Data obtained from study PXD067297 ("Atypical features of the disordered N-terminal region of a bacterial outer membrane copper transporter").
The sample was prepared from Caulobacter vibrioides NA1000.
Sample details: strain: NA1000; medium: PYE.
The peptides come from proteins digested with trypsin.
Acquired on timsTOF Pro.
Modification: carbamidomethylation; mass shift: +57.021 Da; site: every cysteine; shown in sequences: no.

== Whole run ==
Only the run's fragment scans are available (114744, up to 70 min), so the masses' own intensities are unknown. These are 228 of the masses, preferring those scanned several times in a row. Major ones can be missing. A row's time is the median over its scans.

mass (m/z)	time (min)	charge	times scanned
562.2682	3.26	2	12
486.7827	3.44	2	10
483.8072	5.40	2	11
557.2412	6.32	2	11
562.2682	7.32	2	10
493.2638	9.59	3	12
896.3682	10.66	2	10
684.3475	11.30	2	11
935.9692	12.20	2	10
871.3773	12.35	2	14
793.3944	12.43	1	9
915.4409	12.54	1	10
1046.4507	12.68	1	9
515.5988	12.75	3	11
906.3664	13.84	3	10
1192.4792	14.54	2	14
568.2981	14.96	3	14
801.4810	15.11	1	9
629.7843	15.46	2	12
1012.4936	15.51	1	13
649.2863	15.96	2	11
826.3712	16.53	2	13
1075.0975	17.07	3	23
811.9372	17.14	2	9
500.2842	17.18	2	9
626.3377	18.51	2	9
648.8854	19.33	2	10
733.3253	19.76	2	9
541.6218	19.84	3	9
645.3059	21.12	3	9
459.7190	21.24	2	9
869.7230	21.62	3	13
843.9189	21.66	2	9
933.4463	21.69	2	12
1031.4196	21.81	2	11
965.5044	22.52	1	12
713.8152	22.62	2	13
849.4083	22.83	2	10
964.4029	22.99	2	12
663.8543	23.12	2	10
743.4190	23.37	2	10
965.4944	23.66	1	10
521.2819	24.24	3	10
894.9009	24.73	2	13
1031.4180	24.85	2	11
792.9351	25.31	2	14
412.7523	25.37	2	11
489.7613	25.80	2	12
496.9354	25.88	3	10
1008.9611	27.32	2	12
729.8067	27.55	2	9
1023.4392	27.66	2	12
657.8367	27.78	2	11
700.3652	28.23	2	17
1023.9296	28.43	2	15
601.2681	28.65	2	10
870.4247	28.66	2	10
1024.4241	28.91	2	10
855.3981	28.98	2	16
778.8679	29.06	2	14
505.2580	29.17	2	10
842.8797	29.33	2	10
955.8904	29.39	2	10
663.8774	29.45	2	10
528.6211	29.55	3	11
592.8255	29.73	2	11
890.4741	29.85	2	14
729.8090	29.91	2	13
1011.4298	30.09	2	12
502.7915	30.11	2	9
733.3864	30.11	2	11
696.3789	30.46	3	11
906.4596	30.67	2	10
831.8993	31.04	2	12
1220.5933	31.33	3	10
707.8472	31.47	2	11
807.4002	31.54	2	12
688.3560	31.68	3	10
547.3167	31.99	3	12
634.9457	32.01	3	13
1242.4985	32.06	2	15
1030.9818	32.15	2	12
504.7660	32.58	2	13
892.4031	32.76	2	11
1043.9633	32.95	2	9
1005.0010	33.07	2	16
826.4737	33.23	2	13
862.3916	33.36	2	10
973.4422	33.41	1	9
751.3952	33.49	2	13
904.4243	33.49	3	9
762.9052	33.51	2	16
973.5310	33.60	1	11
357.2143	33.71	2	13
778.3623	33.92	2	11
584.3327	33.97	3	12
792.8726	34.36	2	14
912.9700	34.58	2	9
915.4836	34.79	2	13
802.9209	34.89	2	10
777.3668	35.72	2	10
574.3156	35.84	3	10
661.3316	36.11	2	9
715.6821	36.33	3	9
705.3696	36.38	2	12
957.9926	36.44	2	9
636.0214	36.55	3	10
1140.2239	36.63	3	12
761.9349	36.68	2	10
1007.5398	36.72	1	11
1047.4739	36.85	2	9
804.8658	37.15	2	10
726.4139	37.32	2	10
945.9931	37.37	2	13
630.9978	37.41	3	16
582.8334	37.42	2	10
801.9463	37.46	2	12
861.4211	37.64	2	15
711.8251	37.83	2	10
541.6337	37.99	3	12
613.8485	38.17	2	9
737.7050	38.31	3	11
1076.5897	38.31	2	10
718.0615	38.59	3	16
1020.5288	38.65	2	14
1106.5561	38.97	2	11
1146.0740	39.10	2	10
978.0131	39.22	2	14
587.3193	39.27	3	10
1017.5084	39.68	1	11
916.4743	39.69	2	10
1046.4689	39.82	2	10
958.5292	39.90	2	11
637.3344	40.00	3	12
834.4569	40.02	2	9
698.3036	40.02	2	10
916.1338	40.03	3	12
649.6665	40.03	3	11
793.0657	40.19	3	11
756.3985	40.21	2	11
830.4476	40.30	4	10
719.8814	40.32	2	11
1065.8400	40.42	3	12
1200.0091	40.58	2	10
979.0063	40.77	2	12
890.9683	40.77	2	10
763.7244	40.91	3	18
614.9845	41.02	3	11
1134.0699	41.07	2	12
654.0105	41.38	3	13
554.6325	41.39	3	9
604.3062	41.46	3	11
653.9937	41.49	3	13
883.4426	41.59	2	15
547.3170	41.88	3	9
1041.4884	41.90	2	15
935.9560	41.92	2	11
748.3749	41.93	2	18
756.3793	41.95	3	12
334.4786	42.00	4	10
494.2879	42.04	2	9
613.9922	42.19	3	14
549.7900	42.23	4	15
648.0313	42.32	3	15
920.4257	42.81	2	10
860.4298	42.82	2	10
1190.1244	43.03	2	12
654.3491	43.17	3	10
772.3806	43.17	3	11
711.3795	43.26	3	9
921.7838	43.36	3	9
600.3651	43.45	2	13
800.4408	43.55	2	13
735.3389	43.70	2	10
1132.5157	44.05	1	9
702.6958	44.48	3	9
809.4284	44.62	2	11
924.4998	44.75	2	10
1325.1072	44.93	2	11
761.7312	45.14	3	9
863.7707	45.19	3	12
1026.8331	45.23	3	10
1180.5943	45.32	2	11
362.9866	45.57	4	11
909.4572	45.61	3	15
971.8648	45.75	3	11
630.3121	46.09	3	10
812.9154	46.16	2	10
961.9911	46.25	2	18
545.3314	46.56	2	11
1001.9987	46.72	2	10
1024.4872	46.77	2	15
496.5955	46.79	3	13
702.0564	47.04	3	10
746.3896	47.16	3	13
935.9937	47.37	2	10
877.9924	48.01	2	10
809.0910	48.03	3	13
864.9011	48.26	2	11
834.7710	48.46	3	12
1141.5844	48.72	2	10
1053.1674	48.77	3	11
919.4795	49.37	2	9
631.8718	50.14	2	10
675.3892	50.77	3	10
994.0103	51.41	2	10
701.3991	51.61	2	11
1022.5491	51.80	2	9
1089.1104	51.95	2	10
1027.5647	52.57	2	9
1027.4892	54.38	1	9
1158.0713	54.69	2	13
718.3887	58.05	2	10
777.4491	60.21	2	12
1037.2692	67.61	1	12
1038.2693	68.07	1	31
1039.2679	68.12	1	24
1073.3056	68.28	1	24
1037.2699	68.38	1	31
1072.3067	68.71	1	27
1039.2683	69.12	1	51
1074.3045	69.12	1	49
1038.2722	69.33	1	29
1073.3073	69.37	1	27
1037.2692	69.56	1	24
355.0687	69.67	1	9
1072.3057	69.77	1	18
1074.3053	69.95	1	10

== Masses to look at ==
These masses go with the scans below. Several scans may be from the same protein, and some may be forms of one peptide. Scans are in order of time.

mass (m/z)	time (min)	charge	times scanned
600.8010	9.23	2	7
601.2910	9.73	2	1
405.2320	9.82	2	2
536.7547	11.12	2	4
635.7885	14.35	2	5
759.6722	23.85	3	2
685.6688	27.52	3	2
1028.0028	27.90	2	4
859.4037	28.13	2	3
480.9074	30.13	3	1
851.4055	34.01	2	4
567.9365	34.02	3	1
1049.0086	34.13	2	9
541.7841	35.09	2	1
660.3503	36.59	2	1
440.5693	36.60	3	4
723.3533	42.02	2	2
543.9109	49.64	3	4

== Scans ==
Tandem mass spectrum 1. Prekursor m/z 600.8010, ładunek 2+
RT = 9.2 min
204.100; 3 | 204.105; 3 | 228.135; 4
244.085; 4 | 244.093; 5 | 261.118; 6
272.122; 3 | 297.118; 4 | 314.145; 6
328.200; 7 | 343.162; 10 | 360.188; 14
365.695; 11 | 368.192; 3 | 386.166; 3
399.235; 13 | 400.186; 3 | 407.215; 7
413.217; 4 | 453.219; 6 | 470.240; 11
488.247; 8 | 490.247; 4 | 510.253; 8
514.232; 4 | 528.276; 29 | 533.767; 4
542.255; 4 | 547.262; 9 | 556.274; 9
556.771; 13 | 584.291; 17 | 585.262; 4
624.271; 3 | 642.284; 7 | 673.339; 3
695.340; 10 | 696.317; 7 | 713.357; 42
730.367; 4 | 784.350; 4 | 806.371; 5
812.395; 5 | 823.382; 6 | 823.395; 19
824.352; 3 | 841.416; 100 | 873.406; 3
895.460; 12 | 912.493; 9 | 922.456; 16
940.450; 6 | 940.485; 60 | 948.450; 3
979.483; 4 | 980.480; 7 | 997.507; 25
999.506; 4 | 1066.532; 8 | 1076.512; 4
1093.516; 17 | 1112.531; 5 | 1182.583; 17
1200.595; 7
Sequences that fit:
#1 KAQAEGQQVGNA [very strong]
Source protein: Protein-export protein SecB (secB, B8GW20)
Ion assignments: 204.100 y2, 228.135 QV internal, 244.093 y3-NH3, 261.118 y3, 314.145 GQQ internal, 328.200 b3, 343.162 y4-NH3, 360.188 y4, 386.166 QAEG internal, 399.235 b4, 400.186 AQAE internal, 413.217 GQQV internal, 488.247 y5, 490.247 b10-H2O(2+), 528.276 b5, 556.274 b11(2+), 713.357 b7, 841.416 b8, 873.406 y9, 912.493 a9, 940.485 b9, 980.480 b10-NH3, 997.507 b10, 1200.595 precursor

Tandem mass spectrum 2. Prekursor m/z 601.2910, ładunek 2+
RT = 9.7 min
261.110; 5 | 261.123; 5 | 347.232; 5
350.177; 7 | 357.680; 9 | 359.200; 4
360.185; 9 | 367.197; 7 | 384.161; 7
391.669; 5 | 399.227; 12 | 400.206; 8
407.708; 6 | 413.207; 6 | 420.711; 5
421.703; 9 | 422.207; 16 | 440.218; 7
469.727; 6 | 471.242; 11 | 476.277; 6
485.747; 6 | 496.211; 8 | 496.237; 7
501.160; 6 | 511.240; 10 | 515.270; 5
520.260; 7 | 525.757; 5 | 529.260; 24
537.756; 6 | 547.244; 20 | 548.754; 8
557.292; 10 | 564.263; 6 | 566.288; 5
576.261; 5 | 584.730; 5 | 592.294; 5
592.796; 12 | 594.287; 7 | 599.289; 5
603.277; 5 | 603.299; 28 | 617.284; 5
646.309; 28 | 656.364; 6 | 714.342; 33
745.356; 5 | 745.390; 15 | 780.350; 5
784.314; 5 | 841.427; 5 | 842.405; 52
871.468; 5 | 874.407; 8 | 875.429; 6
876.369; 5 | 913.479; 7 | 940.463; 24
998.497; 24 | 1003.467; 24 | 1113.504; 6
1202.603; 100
Sequences that fit:
#1 KAQ[Deamidated]AEGQQVGNA [very weak]
Source protein: Protein-export protein SecB (secB, B8GW20), if the peptide is right
Ion assignments: 261.123 y3, 357.680 b7(2+), 360.185 y4, 421.703 b8(2+), 471.242 b9(2+), 529.260 b5, 592.294 precursor-H2O(2+), 592.796 precursor-NH3(2+), 599.289 y6-NH3, 714.342 b7, 842.405 b8, 998.497 b10

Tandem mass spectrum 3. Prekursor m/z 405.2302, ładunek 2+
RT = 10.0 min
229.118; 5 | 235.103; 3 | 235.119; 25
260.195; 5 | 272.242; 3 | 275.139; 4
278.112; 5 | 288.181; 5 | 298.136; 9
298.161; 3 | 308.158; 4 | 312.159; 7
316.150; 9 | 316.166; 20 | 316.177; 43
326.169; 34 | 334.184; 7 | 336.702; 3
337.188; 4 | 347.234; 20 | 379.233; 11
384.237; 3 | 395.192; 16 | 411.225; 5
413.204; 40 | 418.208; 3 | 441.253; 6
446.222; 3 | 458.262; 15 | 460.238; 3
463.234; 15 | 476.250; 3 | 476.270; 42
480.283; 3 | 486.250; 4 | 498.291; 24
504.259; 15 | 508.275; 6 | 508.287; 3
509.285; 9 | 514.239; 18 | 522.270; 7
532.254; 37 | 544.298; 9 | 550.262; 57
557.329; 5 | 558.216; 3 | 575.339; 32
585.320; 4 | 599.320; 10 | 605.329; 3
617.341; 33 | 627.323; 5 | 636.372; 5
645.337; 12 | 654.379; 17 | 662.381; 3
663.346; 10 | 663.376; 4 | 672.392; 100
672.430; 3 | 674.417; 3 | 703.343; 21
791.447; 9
Sequences that fit:
#1 HPVESLK [very strong]
Source protein: Methyltransferase (CCNA_02339, A0A0H3C9K3)
Ion assignments: 229.118 VE internal, 235.119 b2, 260.195 y2, 308.158 PVE-H2O internal, 316.150 VES internal, 316.177 b3-H2O, 326.169 PVE internal, 334.184 b3, 336.702 y6(2+), 347.234 y3, 413.204 PVES internal, 458.262 y4-H2O, 463.234 b4, 476.270 y4, 522.270 a5, 532.254 b5-H2O, 550.262 b5, 557.329 y5-H2O, 575.339 y5, 645.337 b6-H2O, 654.379 y6-H2O, 663.346 b6, 672.392 y6

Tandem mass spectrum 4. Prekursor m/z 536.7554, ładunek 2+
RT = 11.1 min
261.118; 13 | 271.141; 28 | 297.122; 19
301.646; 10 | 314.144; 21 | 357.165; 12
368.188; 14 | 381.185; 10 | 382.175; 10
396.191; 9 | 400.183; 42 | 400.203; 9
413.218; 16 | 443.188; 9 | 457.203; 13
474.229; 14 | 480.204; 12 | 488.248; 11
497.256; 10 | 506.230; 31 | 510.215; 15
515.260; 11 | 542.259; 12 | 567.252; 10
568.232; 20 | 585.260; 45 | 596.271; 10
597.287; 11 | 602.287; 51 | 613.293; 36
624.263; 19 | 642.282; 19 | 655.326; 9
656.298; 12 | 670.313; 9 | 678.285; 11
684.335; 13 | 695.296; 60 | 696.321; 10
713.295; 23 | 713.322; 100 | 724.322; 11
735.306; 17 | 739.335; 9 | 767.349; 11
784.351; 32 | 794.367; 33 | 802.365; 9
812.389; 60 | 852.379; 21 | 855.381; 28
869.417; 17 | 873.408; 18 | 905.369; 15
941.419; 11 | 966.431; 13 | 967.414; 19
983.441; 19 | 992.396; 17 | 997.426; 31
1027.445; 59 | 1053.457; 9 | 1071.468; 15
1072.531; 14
Relative to scan 1, this peptide measures about 128.09 Da lighter. The peaks in common include scan 1's y3, y5 and y9. Moved by the same mass: scan 1's b4 to 271.141 (b3 here), b5 to 400.183 (b4 here), b7 to 585.260 (b6 here), b8 to 713.322 (b7 here), b9 to 812.389 (b8 here).
Sequences that fit:
#1 AQAEGQQVGNA [very strong]
Source protein: Protein-export protein SecB (secB, B8GW20)
Ion assignments: 261.118 y3, 271.141 b3, 314.144 GQQ internal, 382.175 b4-H2O, 400.183 b4, 413.218 GQQV internal, 443.188 EGQQ internal, 457.203 b5, 488.248 y5, 567.252 b6-H2O, 568.232 b6-NH3, 585.260 b6, 656.298 y7-NH3, 713.322 b7, 784.351 y8-H2O, 794.367 b8-H2O, 802.365 y8, 812.389 b8, 852.379 b9-NH3, 855.381 y9-H2O, 869.417 b9, 873.408 y9, 966.431 b10-NH3, 983.441 b10

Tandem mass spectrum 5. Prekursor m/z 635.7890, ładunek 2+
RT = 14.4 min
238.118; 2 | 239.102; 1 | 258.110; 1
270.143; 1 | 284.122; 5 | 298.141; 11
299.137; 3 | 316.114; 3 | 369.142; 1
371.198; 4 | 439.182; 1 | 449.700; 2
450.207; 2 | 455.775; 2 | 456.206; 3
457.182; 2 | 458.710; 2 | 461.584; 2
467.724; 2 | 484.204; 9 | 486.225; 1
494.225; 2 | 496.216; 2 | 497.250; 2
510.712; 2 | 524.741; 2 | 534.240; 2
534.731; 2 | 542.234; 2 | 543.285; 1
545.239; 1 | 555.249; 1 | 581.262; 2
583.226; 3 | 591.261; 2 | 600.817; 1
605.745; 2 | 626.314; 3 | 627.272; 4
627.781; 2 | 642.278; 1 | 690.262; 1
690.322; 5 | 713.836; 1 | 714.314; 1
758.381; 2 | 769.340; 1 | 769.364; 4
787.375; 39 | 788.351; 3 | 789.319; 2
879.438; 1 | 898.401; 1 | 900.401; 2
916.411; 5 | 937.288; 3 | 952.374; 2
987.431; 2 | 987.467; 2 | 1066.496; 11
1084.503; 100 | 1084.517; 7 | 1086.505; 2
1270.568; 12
Sequences that fit:
#1 GEPAEPGFDHSK [very strong]
Source protein: Methyltransferase (CCNA_02339, A0A0H3C9K3)
Ion assignments: 284.122 b3, 298.141 EPA internal, 371.198 y3, 449.700 y8-H2O(2+), 456.206 a5, 457.182 GFDH internal, 458.710 y8(2+), 484.204 b5, 486.225 y4, 494.225 y9(2+), 534.240 y10-NH3(2+), 581.262 b6, 627.272 precursor-NH3(2+), 690.322 y6, 769.364 y7-H2O, 787.375 y7, 898.401 y8-H2O, 916.411 y8, 987.467 y9, 1066.496 y10-H2O, 1084.503 y10, 1270.568 precursor

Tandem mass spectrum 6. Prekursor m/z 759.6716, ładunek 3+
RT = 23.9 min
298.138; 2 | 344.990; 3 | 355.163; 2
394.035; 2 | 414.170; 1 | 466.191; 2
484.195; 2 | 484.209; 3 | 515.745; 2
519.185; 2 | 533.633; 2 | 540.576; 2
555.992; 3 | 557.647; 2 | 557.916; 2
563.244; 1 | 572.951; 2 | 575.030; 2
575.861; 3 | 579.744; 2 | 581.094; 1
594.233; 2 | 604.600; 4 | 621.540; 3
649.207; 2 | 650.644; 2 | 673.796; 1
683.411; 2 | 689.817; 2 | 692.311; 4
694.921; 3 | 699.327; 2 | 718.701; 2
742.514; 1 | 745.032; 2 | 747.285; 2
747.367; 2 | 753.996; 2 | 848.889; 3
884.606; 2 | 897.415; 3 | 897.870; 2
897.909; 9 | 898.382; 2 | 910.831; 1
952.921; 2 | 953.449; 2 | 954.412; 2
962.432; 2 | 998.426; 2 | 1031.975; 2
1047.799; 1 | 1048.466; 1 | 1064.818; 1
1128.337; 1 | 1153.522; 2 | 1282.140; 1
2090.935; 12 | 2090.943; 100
Sequences that fit:
#1 GEPAEPGFDHSKYDAIGESDR [strong]
Source protein: Methyltransferase (CCNA_02339, A0A0H3C9K3)
Ion assignments: 355.163 b4, 466.191 b5-H2O, 484.209 b5, 563.244 y5, 747.367 y7, 753.996 precursor-NH3(3+), 848.889 y15(2+), 897.415 y16(2+), 952.921 y17-H2O(2+), 2090.943 y19

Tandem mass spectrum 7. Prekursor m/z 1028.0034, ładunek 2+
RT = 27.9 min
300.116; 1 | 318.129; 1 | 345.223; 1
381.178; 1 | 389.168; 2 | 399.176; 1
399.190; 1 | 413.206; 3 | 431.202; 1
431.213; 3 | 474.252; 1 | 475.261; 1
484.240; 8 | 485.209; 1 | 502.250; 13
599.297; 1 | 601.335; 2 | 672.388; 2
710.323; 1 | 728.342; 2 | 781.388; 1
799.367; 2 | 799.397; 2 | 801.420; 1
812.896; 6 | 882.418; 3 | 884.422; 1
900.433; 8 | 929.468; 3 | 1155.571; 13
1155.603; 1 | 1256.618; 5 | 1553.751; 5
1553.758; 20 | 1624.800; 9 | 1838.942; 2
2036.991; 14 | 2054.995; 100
Sequences that fit:
#1 TDTIAPEATPEGAEAGQAGIR [very strong]
Source protein: Protein-export protein SecB (secB, B8GW20)
Ion assignments: 300.116 b3-H2O, 318.129 b3, 345.223 y3, 413.206 b4-H2O, 431.213 b4, 474.252 a5, 484.240 b5-H2O, 502.250 b5, 599.297 b6, 601.335 y6, 672.388 y7, 710.323 b7-H2O, 728.342 b7, 781.388 b8-H2O, 799.397 b8, 801.420 y8, 812.896 y17(2+), 882.418 b9-H2O, 900.433 b9, 929.468 y10, 1155.571 y12, 1256.618 y13, 1553.758 y16, 1624.800 y17, 1838.942 y19, 2054.995 precursor

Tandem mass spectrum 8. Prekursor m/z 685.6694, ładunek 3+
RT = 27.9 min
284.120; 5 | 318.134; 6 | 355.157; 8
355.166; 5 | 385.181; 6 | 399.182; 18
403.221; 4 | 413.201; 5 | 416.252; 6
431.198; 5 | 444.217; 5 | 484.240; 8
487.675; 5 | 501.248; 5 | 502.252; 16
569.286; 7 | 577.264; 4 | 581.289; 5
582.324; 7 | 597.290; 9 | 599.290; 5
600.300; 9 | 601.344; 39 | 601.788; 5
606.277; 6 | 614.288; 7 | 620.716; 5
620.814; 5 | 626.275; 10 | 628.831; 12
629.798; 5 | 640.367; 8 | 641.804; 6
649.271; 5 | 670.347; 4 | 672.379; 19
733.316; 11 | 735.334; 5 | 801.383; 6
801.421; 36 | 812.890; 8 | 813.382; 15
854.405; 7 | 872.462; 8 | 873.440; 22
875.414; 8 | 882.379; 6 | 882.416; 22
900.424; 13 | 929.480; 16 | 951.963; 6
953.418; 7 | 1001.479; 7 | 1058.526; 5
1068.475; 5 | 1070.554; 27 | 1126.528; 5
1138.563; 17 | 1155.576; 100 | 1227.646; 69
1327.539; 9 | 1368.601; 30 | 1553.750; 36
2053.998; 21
The same neutral mass as scan 7, at another charge and at about the same time. The peaks in common include scan 7's b9, y6, y7, y8, y10, y12, y16 and y17(2+).
Sequences that fit:
#1 TDTIAPEATPEGAEAGQAGIR [very strong]
Source protein: Protein-export protein SecB (secB, B8GW20)
Ion assignments: 318.134 b3, 413.201 b4-H2O, 484.240 b5-H2O, 502.252 b5, 569.286 y12-H2O(2+), 581.289 b6-H2O, 601.344 y6, 672.379 y7, 801.421 y8, 812.890 y17(2+), 872.462 y9, 882.416 b9-H2O, 900.424 b9, 929.480 y10, 1058.526 y11, 1126.528 b11, 1138.563 y12-NH3, 1155.576 y12, 1553.750 y16

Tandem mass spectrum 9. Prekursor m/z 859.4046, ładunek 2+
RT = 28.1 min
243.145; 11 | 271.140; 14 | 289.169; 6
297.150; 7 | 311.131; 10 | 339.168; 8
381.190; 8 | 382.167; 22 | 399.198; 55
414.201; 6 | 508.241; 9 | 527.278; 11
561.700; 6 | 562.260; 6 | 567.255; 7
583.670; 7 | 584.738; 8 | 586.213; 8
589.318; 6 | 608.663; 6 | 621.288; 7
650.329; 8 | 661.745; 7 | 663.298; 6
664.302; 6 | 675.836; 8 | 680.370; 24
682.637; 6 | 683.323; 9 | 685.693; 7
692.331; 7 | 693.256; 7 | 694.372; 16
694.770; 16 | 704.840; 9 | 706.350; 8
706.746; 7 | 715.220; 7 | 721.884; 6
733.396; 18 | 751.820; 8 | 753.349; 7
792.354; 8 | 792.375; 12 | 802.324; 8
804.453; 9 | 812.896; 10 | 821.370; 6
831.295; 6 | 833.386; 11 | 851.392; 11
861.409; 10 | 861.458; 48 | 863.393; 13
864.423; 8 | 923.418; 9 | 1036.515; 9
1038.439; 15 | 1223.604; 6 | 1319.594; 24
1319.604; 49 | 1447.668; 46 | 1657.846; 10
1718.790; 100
Sequences that fit:
#1 AGAAQPAIDMGVEM[Oxidation]NAR [moderate]
#2 AGAAQPAIDM[Oxidation]GVEMNAR [very weak]
Source protein: Protein-export protein SecB (secB, B8GW20)
Ion assignments (top candidate): 243.145 a4, 271.140 b4, 381.190 b5-H2O, 382.167 b5-NH3, 399.198 b5, 567.255 y10-H2O(2+), 680.370 b8, 792.375 y7, 923.418 y8, 1038.439 y9, 1319.604 y12, 1447.668 y13

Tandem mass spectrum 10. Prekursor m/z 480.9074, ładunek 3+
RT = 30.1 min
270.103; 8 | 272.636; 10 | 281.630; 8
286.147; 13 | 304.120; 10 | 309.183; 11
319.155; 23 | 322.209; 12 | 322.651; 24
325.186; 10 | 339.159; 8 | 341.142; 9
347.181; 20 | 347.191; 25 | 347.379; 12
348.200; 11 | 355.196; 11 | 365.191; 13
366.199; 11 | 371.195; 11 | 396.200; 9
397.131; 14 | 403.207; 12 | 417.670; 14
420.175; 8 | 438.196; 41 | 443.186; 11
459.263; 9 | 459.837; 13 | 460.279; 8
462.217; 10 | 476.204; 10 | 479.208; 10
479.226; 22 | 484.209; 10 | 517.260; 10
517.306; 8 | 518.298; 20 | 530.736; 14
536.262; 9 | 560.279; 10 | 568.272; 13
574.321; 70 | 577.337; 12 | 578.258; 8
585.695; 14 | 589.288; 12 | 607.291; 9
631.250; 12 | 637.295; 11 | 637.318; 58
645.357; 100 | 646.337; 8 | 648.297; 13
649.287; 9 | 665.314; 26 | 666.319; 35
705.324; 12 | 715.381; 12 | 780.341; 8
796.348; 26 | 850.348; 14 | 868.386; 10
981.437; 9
Sequences that fit:
#1 NLHNWMAGGIAEK [very strong]
Source protein: Methyltransferase (CCNA_02339, A0A0H3C9K3)
Ion assignments: 347.181 b3-H2O, 347.191 y3, 365.191 b3, 371.195 GIAE internal, 460.279 y4, 462.217 b4-NH3, 517.306 y5, 574.321 y6, 607.291 y11(2+), 637.318 a5, 645.357 y7, 648.297 b5-NH3, 665.314 b5, 796.348 b6, 981.437 b9

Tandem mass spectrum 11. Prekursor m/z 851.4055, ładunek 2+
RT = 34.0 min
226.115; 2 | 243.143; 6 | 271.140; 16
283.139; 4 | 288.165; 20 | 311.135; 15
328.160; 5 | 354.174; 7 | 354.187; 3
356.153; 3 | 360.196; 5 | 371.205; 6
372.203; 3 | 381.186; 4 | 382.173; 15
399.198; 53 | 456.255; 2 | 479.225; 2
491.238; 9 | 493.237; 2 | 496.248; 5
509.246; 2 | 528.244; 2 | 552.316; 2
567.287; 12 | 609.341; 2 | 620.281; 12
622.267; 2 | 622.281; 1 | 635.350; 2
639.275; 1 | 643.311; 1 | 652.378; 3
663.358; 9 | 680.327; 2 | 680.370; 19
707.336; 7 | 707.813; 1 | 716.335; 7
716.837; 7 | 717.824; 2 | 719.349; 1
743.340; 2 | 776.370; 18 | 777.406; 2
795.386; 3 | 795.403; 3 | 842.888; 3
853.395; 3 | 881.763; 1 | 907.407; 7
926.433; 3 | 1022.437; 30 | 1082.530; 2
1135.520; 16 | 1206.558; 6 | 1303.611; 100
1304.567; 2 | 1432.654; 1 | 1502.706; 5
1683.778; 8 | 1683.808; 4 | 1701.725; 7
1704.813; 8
Sequences that fit:
#1 AGAAQPAIDMGVEMNAR [very strong]
Source protein: Protein-export protein SecB (secB, B8GW20)
Ion assignments: 243.143 a4, 271.140 b4, 328.160 GAAQ internal, 360.196 y3, 371.205 a5, 381.186 b5-H2O, 382.173 b5-NH3, 399.198 b5, 479.225 b6-NH3, 491.238 y4, 496.248 b6, 528.244 PAIDM internal, 567.287 b7, 620.281 y5, 652.378 a8, 680.370 b8, 707.336 y13-H2O(2+), 716.335 y13(2+), 716.837 y13(2+) iso1, 719.349 y6, 743.340 y14-NH3(2+), 776.370 y7, 795.403 b9, 842.888 precursor-NH3(2+), 907.407 y8, 926.433 b10, 1022.437 y9, 1082.530 b12, 1135.520 y10, 1206.558 y11, 1303.611 y12, 1502.706 y14

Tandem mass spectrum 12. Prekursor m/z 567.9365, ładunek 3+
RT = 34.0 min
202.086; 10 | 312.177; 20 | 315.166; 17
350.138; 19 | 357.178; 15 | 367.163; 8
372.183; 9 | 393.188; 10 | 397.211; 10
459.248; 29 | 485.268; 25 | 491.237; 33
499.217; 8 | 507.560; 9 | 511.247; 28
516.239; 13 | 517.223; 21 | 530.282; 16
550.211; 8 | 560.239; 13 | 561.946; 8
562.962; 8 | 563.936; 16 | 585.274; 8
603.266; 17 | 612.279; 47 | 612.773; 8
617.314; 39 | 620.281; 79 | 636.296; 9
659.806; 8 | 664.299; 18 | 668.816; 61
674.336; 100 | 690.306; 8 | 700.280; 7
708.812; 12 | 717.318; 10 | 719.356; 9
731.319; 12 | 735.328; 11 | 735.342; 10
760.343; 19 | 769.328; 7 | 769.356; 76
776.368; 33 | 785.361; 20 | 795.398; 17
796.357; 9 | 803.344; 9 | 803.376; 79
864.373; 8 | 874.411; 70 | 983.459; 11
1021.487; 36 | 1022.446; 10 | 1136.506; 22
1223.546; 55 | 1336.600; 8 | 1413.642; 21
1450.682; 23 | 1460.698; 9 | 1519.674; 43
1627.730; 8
Same neutral mass as scan 11, at another charge and at about the same time. Shared peaks include scan 11's b9, y4, y5, y6, y7 and y9.
Sequences that fit:
#1 AGAAQPAIDMGVEMNAR [strong]
Source protein: Protein-export protein SecB (secB, B8GW20)
Ion assignments: 491.237 y4, 561.946 precursor-H2O(3+), 603.266 y5-NH3, 620.281 y5, 719.356 y6, 776.368 y7, 795.398 b9, 983.459 b11, 1022.446 y9, 1413.642 y13-H2O

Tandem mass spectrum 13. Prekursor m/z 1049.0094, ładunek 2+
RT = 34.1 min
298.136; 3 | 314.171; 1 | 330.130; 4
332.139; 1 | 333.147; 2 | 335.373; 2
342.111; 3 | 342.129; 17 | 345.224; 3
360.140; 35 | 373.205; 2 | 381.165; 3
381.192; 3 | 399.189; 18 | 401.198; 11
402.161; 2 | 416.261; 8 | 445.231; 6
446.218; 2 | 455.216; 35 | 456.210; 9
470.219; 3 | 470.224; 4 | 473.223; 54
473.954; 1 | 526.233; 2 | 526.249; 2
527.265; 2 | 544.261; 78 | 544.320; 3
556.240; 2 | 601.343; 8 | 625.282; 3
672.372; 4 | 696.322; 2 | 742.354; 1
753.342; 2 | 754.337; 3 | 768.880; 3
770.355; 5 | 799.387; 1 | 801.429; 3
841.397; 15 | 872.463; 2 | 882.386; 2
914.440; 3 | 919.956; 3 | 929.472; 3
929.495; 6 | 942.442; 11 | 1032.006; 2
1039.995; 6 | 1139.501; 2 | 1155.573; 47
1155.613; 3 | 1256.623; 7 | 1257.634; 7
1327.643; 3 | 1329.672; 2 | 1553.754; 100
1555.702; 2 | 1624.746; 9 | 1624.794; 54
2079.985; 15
Against scan 7, this peptide measures about 42.01 Da heavier. Shared peaks include scan 7's y6, y7, y8, y10, y12, y13, y16 and y17. Moved by the same mass: scan 7's b3 to 360.140, b4 to 473.223, b5 to 544.261, b7 to 770.355, b8 to 841.397.
Sequences that fit:
#1 [Acetyl]-TDTIAPEATPEGAEAGQAGIR [very strong]
Source protein: Protein-export protein SecB (secB, B8GW20)
Ion assignments: 342.129 b3-H2O, 345.224 y3, 360.140 b3, 399.189 PEAT internal, 416.261 y4, 445.231 a4, 455.216 b4-H2O, 473.223 b4, 526.249 b5-H2O, 544.261 b5, 544.320 y5, 601.343 y6, 625.282 PEATPE internal, 672.372 y7, 770.355 b7, 801.429 y8, 841.397 b8, 872.463 y9, 914.440 a9, 919.956 y19(2+), 929.472 y10, 942.442 b9, 1039.995 precursor-H2O(2+), 1155.573 y12, 1256.623 y13, 1257.634 y13 iso1, 1327.643 y14, 1553.754 y16, 1624.794 y17

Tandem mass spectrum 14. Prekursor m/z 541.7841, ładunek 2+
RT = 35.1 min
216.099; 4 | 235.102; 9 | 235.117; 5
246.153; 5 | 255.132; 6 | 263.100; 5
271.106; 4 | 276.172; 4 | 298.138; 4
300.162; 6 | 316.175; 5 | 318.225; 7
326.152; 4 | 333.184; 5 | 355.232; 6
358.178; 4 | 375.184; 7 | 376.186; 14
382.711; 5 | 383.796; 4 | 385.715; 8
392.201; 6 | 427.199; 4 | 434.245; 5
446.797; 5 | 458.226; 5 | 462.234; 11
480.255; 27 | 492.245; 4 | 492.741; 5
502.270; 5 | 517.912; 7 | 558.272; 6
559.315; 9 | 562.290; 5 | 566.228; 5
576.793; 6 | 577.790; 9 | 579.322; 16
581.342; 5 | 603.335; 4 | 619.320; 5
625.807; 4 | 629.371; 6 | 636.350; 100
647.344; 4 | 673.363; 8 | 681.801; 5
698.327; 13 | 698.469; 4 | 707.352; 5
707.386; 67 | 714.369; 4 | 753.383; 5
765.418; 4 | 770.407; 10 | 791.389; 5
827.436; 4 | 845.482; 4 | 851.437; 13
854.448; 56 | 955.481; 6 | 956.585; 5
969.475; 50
Sequences that fit:
#1 IDFAGVYAAR [very strong]
Source protein: Protein-export protein SecB (secB, B8GW20)
Ion assignments: 246.153 y2, 263.100 DF internal, 300.162 y3-NH3, 358.178 b3-H2O, 376.186 b3, 480.255 y4, 579.322 y5, 619.320 y6-NH3, 636.350 y6, 707.386 y7, 854.448 y8, 969.475 y9

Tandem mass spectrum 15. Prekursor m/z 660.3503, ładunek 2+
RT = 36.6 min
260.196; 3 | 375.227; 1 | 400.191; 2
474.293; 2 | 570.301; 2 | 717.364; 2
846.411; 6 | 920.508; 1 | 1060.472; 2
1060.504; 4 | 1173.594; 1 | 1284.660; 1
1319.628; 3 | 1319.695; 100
Sequences that fit:
#1 GRADGLFEVDLK [very strong]
Source protein: Protein-export protein SecB (secB, B8GW20)
Ion assignments: 260.196 y2, 375.227 y3, 400.191 b4, 474.293 y4, 570.301 b6, 717.364 b7, 846.411 b8, 920.508 y8, 1060.504 b10, 1173.594 b11, 1319.695 precursor

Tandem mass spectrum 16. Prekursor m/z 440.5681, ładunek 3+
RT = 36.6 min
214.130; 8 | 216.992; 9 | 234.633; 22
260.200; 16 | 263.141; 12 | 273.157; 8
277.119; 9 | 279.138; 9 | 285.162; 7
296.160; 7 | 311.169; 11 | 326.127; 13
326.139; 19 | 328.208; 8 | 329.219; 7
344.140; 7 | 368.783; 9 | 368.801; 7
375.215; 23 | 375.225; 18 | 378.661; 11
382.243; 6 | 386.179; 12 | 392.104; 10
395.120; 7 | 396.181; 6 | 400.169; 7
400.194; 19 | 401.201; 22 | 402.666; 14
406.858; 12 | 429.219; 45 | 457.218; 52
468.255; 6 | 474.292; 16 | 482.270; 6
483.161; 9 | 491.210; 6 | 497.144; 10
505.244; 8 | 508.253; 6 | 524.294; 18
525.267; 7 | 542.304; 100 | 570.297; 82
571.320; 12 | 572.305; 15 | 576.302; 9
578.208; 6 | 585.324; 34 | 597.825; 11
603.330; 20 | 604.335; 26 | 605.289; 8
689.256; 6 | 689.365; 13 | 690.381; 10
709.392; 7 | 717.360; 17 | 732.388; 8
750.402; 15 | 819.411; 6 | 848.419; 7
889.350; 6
Same neutral mass as scan 15, in a different charge state and at about the same time. Recurring here: that scan's b4, b6, b7, y2, y3 and y4.
Sequences that fit:
#1 GRADGLFEVDLK [very strong]
Source protein: Protein-export protein SecB (secB, B8GW20)
Ion assignments: 214.130 b2, 260.200 y2, 285.162 b3, 375.225 y3, 400.194 b4, 429.219 a5, 457.218 b5, 474.292 y4, 491.210 FEVD internal, 542.304 a6, 570.297 b6, 585.324 y5-H2O, 603.330 y5, 717.360 b7, 732.388 y6-H2O, 750.402 y6

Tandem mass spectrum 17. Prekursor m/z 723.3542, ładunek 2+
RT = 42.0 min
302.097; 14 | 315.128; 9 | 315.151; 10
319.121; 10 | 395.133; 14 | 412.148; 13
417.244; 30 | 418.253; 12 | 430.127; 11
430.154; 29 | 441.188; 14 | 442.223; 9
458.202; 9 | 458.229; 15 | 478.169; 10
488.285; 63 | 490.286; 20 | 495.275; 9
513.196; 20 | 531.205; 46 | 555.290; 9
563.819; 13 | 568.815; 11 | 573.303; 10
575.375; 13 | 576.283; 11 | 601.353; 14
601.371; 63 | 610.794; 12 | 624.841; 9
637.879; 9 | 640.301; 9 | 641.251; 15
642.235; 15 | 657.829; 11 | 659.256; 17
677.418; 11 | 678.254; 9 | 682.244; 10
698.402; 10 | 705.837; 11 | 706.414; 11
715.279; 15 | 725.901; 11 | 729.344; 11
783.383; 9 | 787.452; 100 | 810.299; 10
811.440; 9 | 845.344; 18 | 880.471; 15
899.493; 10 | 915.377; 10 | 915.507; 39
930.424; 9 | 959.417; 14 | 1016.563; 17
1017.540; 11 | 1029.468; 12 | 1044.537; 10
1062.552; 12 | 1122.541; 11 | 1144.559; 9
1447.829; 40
Sequences that fit:
#1 DGEQTQWLAELR [very strong]
Source protein: 5-hydroxyisourate hydrolase (CC_2620, Q9A545)
Ion assignments: 302.097 b3, 315.128 GEQ internal, 412.148 b4-H2O, 417.244 y3, 430.154 b4, 488.285 y4, 513.196 b5-H2O, 531.205 b5, 601.371 y5, 641.251 b6-H2O, 642.235 b6-NH3, 659.256 b6, 787.452 y6, 845.344 b7, 915.507 y7, 1016.563 y8, 1029.468 b9

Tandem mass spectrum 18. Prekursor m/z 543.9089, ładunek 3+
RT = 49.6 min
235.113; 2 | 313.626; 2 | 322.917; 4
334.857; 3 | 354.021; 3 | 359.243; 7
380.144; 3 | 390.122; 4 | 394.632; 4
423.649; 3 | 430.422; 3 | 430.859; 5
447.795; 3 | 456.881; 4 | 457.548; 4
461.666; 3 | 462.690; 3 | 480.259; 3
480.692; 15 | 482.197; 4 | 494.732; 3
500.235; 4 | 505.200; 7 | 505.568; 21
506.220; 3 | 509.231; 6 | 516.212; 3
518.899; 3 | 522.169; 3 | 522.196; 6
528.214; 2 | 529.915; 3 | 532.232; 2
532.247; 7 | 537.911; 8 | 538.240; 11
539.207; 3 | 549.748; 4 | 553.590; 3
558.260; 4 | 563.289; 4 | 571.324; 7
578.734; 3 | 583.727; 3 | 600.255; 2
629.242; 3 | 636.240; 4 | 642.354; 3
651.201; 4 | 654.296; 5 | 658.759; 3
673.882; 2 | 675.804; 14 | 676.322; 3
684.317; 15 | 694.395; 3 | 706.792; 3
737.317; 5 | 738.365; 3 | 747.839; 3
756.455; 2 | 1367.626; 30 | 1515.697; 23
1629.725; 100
Sequences that fit: no reliable match

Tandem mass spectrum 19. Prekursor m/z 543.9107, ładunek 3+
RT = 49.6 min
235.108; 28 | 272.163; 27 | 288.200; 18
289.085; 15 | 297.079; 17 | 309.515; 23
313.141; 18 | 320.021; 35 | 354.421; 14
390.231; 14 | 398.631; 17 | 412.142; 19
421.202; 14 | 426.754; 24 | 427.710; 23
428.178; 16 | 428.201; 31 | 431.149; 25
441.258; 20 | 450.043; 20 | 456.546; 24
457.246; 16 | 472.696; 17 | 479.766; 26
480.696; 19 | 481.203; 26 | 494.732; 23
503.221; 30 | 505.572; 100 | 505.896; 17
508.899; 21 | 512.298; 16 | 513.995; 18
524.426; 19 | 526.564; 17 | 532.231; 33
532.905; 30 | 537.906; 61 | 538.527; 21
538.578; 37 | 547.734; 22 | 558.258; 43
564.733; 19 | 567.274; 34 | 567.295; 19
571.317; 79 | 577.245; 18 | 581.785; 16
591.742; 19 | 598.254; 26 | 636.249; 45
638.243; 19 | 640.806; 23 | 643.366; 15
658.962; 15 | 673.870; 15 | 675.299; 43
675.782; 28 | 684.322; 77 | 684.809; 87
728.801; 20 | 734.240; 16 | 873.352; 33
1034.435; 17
Sequences that fit:
#1 DFSFENPLAPDALR plus a calcium ion in place of two protons (+37.947 Da), site not determined [weak]
Source protein: Protein-export protein SecB (secB, B8GW20), if the peptide is right
Ion assignments: 235.108 a2, 288.200 y2, 426.754 y8(2+), 457.246 y4-NH3, 505.572 y13(3+), 537.906 precursor-H2O(3+), 558.258 y10-H2O(2+), 567.274 y10(2+), 571.317 y5, 640.806 y11(2+), 684.322 y12(2+)

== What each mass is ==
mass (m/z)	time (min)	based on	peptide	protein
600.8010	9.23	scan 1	KAQAEGQQVGNA	secB
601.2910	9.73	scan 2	KAQ[Deamidated]AEGQQVGNA (only a guess)	secB, if the peptide is right
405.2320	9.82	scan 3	HPVESLK	Methyltransferase (A0A0H3C9K3)
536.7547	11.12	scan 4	AQAEGQQVGNA	secB
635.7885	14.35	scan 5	GEPAEPGFDHSK	Methyltransferase (A0A0H3C9K3)
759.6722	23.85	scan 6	GEPAEPGFDHSKYDAIGESDR	Methyltransferase (A0A0H3C9K3)
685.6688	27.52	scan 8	TDTIAPEATPEGAEAGQAGIR	secB
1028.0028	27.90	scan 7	TDTIAPEATPEGAEAGQAGIR	secB
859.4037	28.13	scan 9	AGAAQPAIDMGVEM[Oxidation]NAR (site uncertain)	secB
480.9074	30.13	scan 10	NLHNWMAGGIAEK	Methyltransferase (A0A0H3C9K3)
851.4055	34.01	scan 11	AGAAQPAIDMGVEMNAR	secB
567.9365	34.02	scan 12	AGAAQPAIDMGVEMNAR	secB
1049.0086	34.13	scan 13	[Acetyl]-TDTIAPEATPEGAEAGQAGIR	secB
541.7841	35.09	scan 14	IDFAGVYAAR	secB
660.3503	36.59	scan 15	GRADGLFEVDLK	secB
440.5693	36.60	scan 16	GRADGLFEVDLK	secB
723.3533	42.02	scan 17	DGEQTQWLAELR	CC_2620
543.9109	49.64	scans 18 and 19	DFSFENPLAPDALR with a calcium ion in place of two protons (+37.947 Da); the site is not settled (only a guess)	secB, if the peptide is right

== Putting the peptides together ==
- Scans 1, 4, 7, 8, 9, 11, 12, 13, 14, 15 and 16: 6 peptides of Protein-export protein SecB (secB, B8GW20). These scans cover residues 2-22, 44-72 and 142-163 of its 163 residues. Scans 2 and 19 may belong here too.
- Scans 3, 5, 6 and 10: 4 peptides of Methyltransferase (CCNA_02339, A0A0H3C9K3). These scans cover residues 68-74, 171-183 and 269-289 of its 298 residues.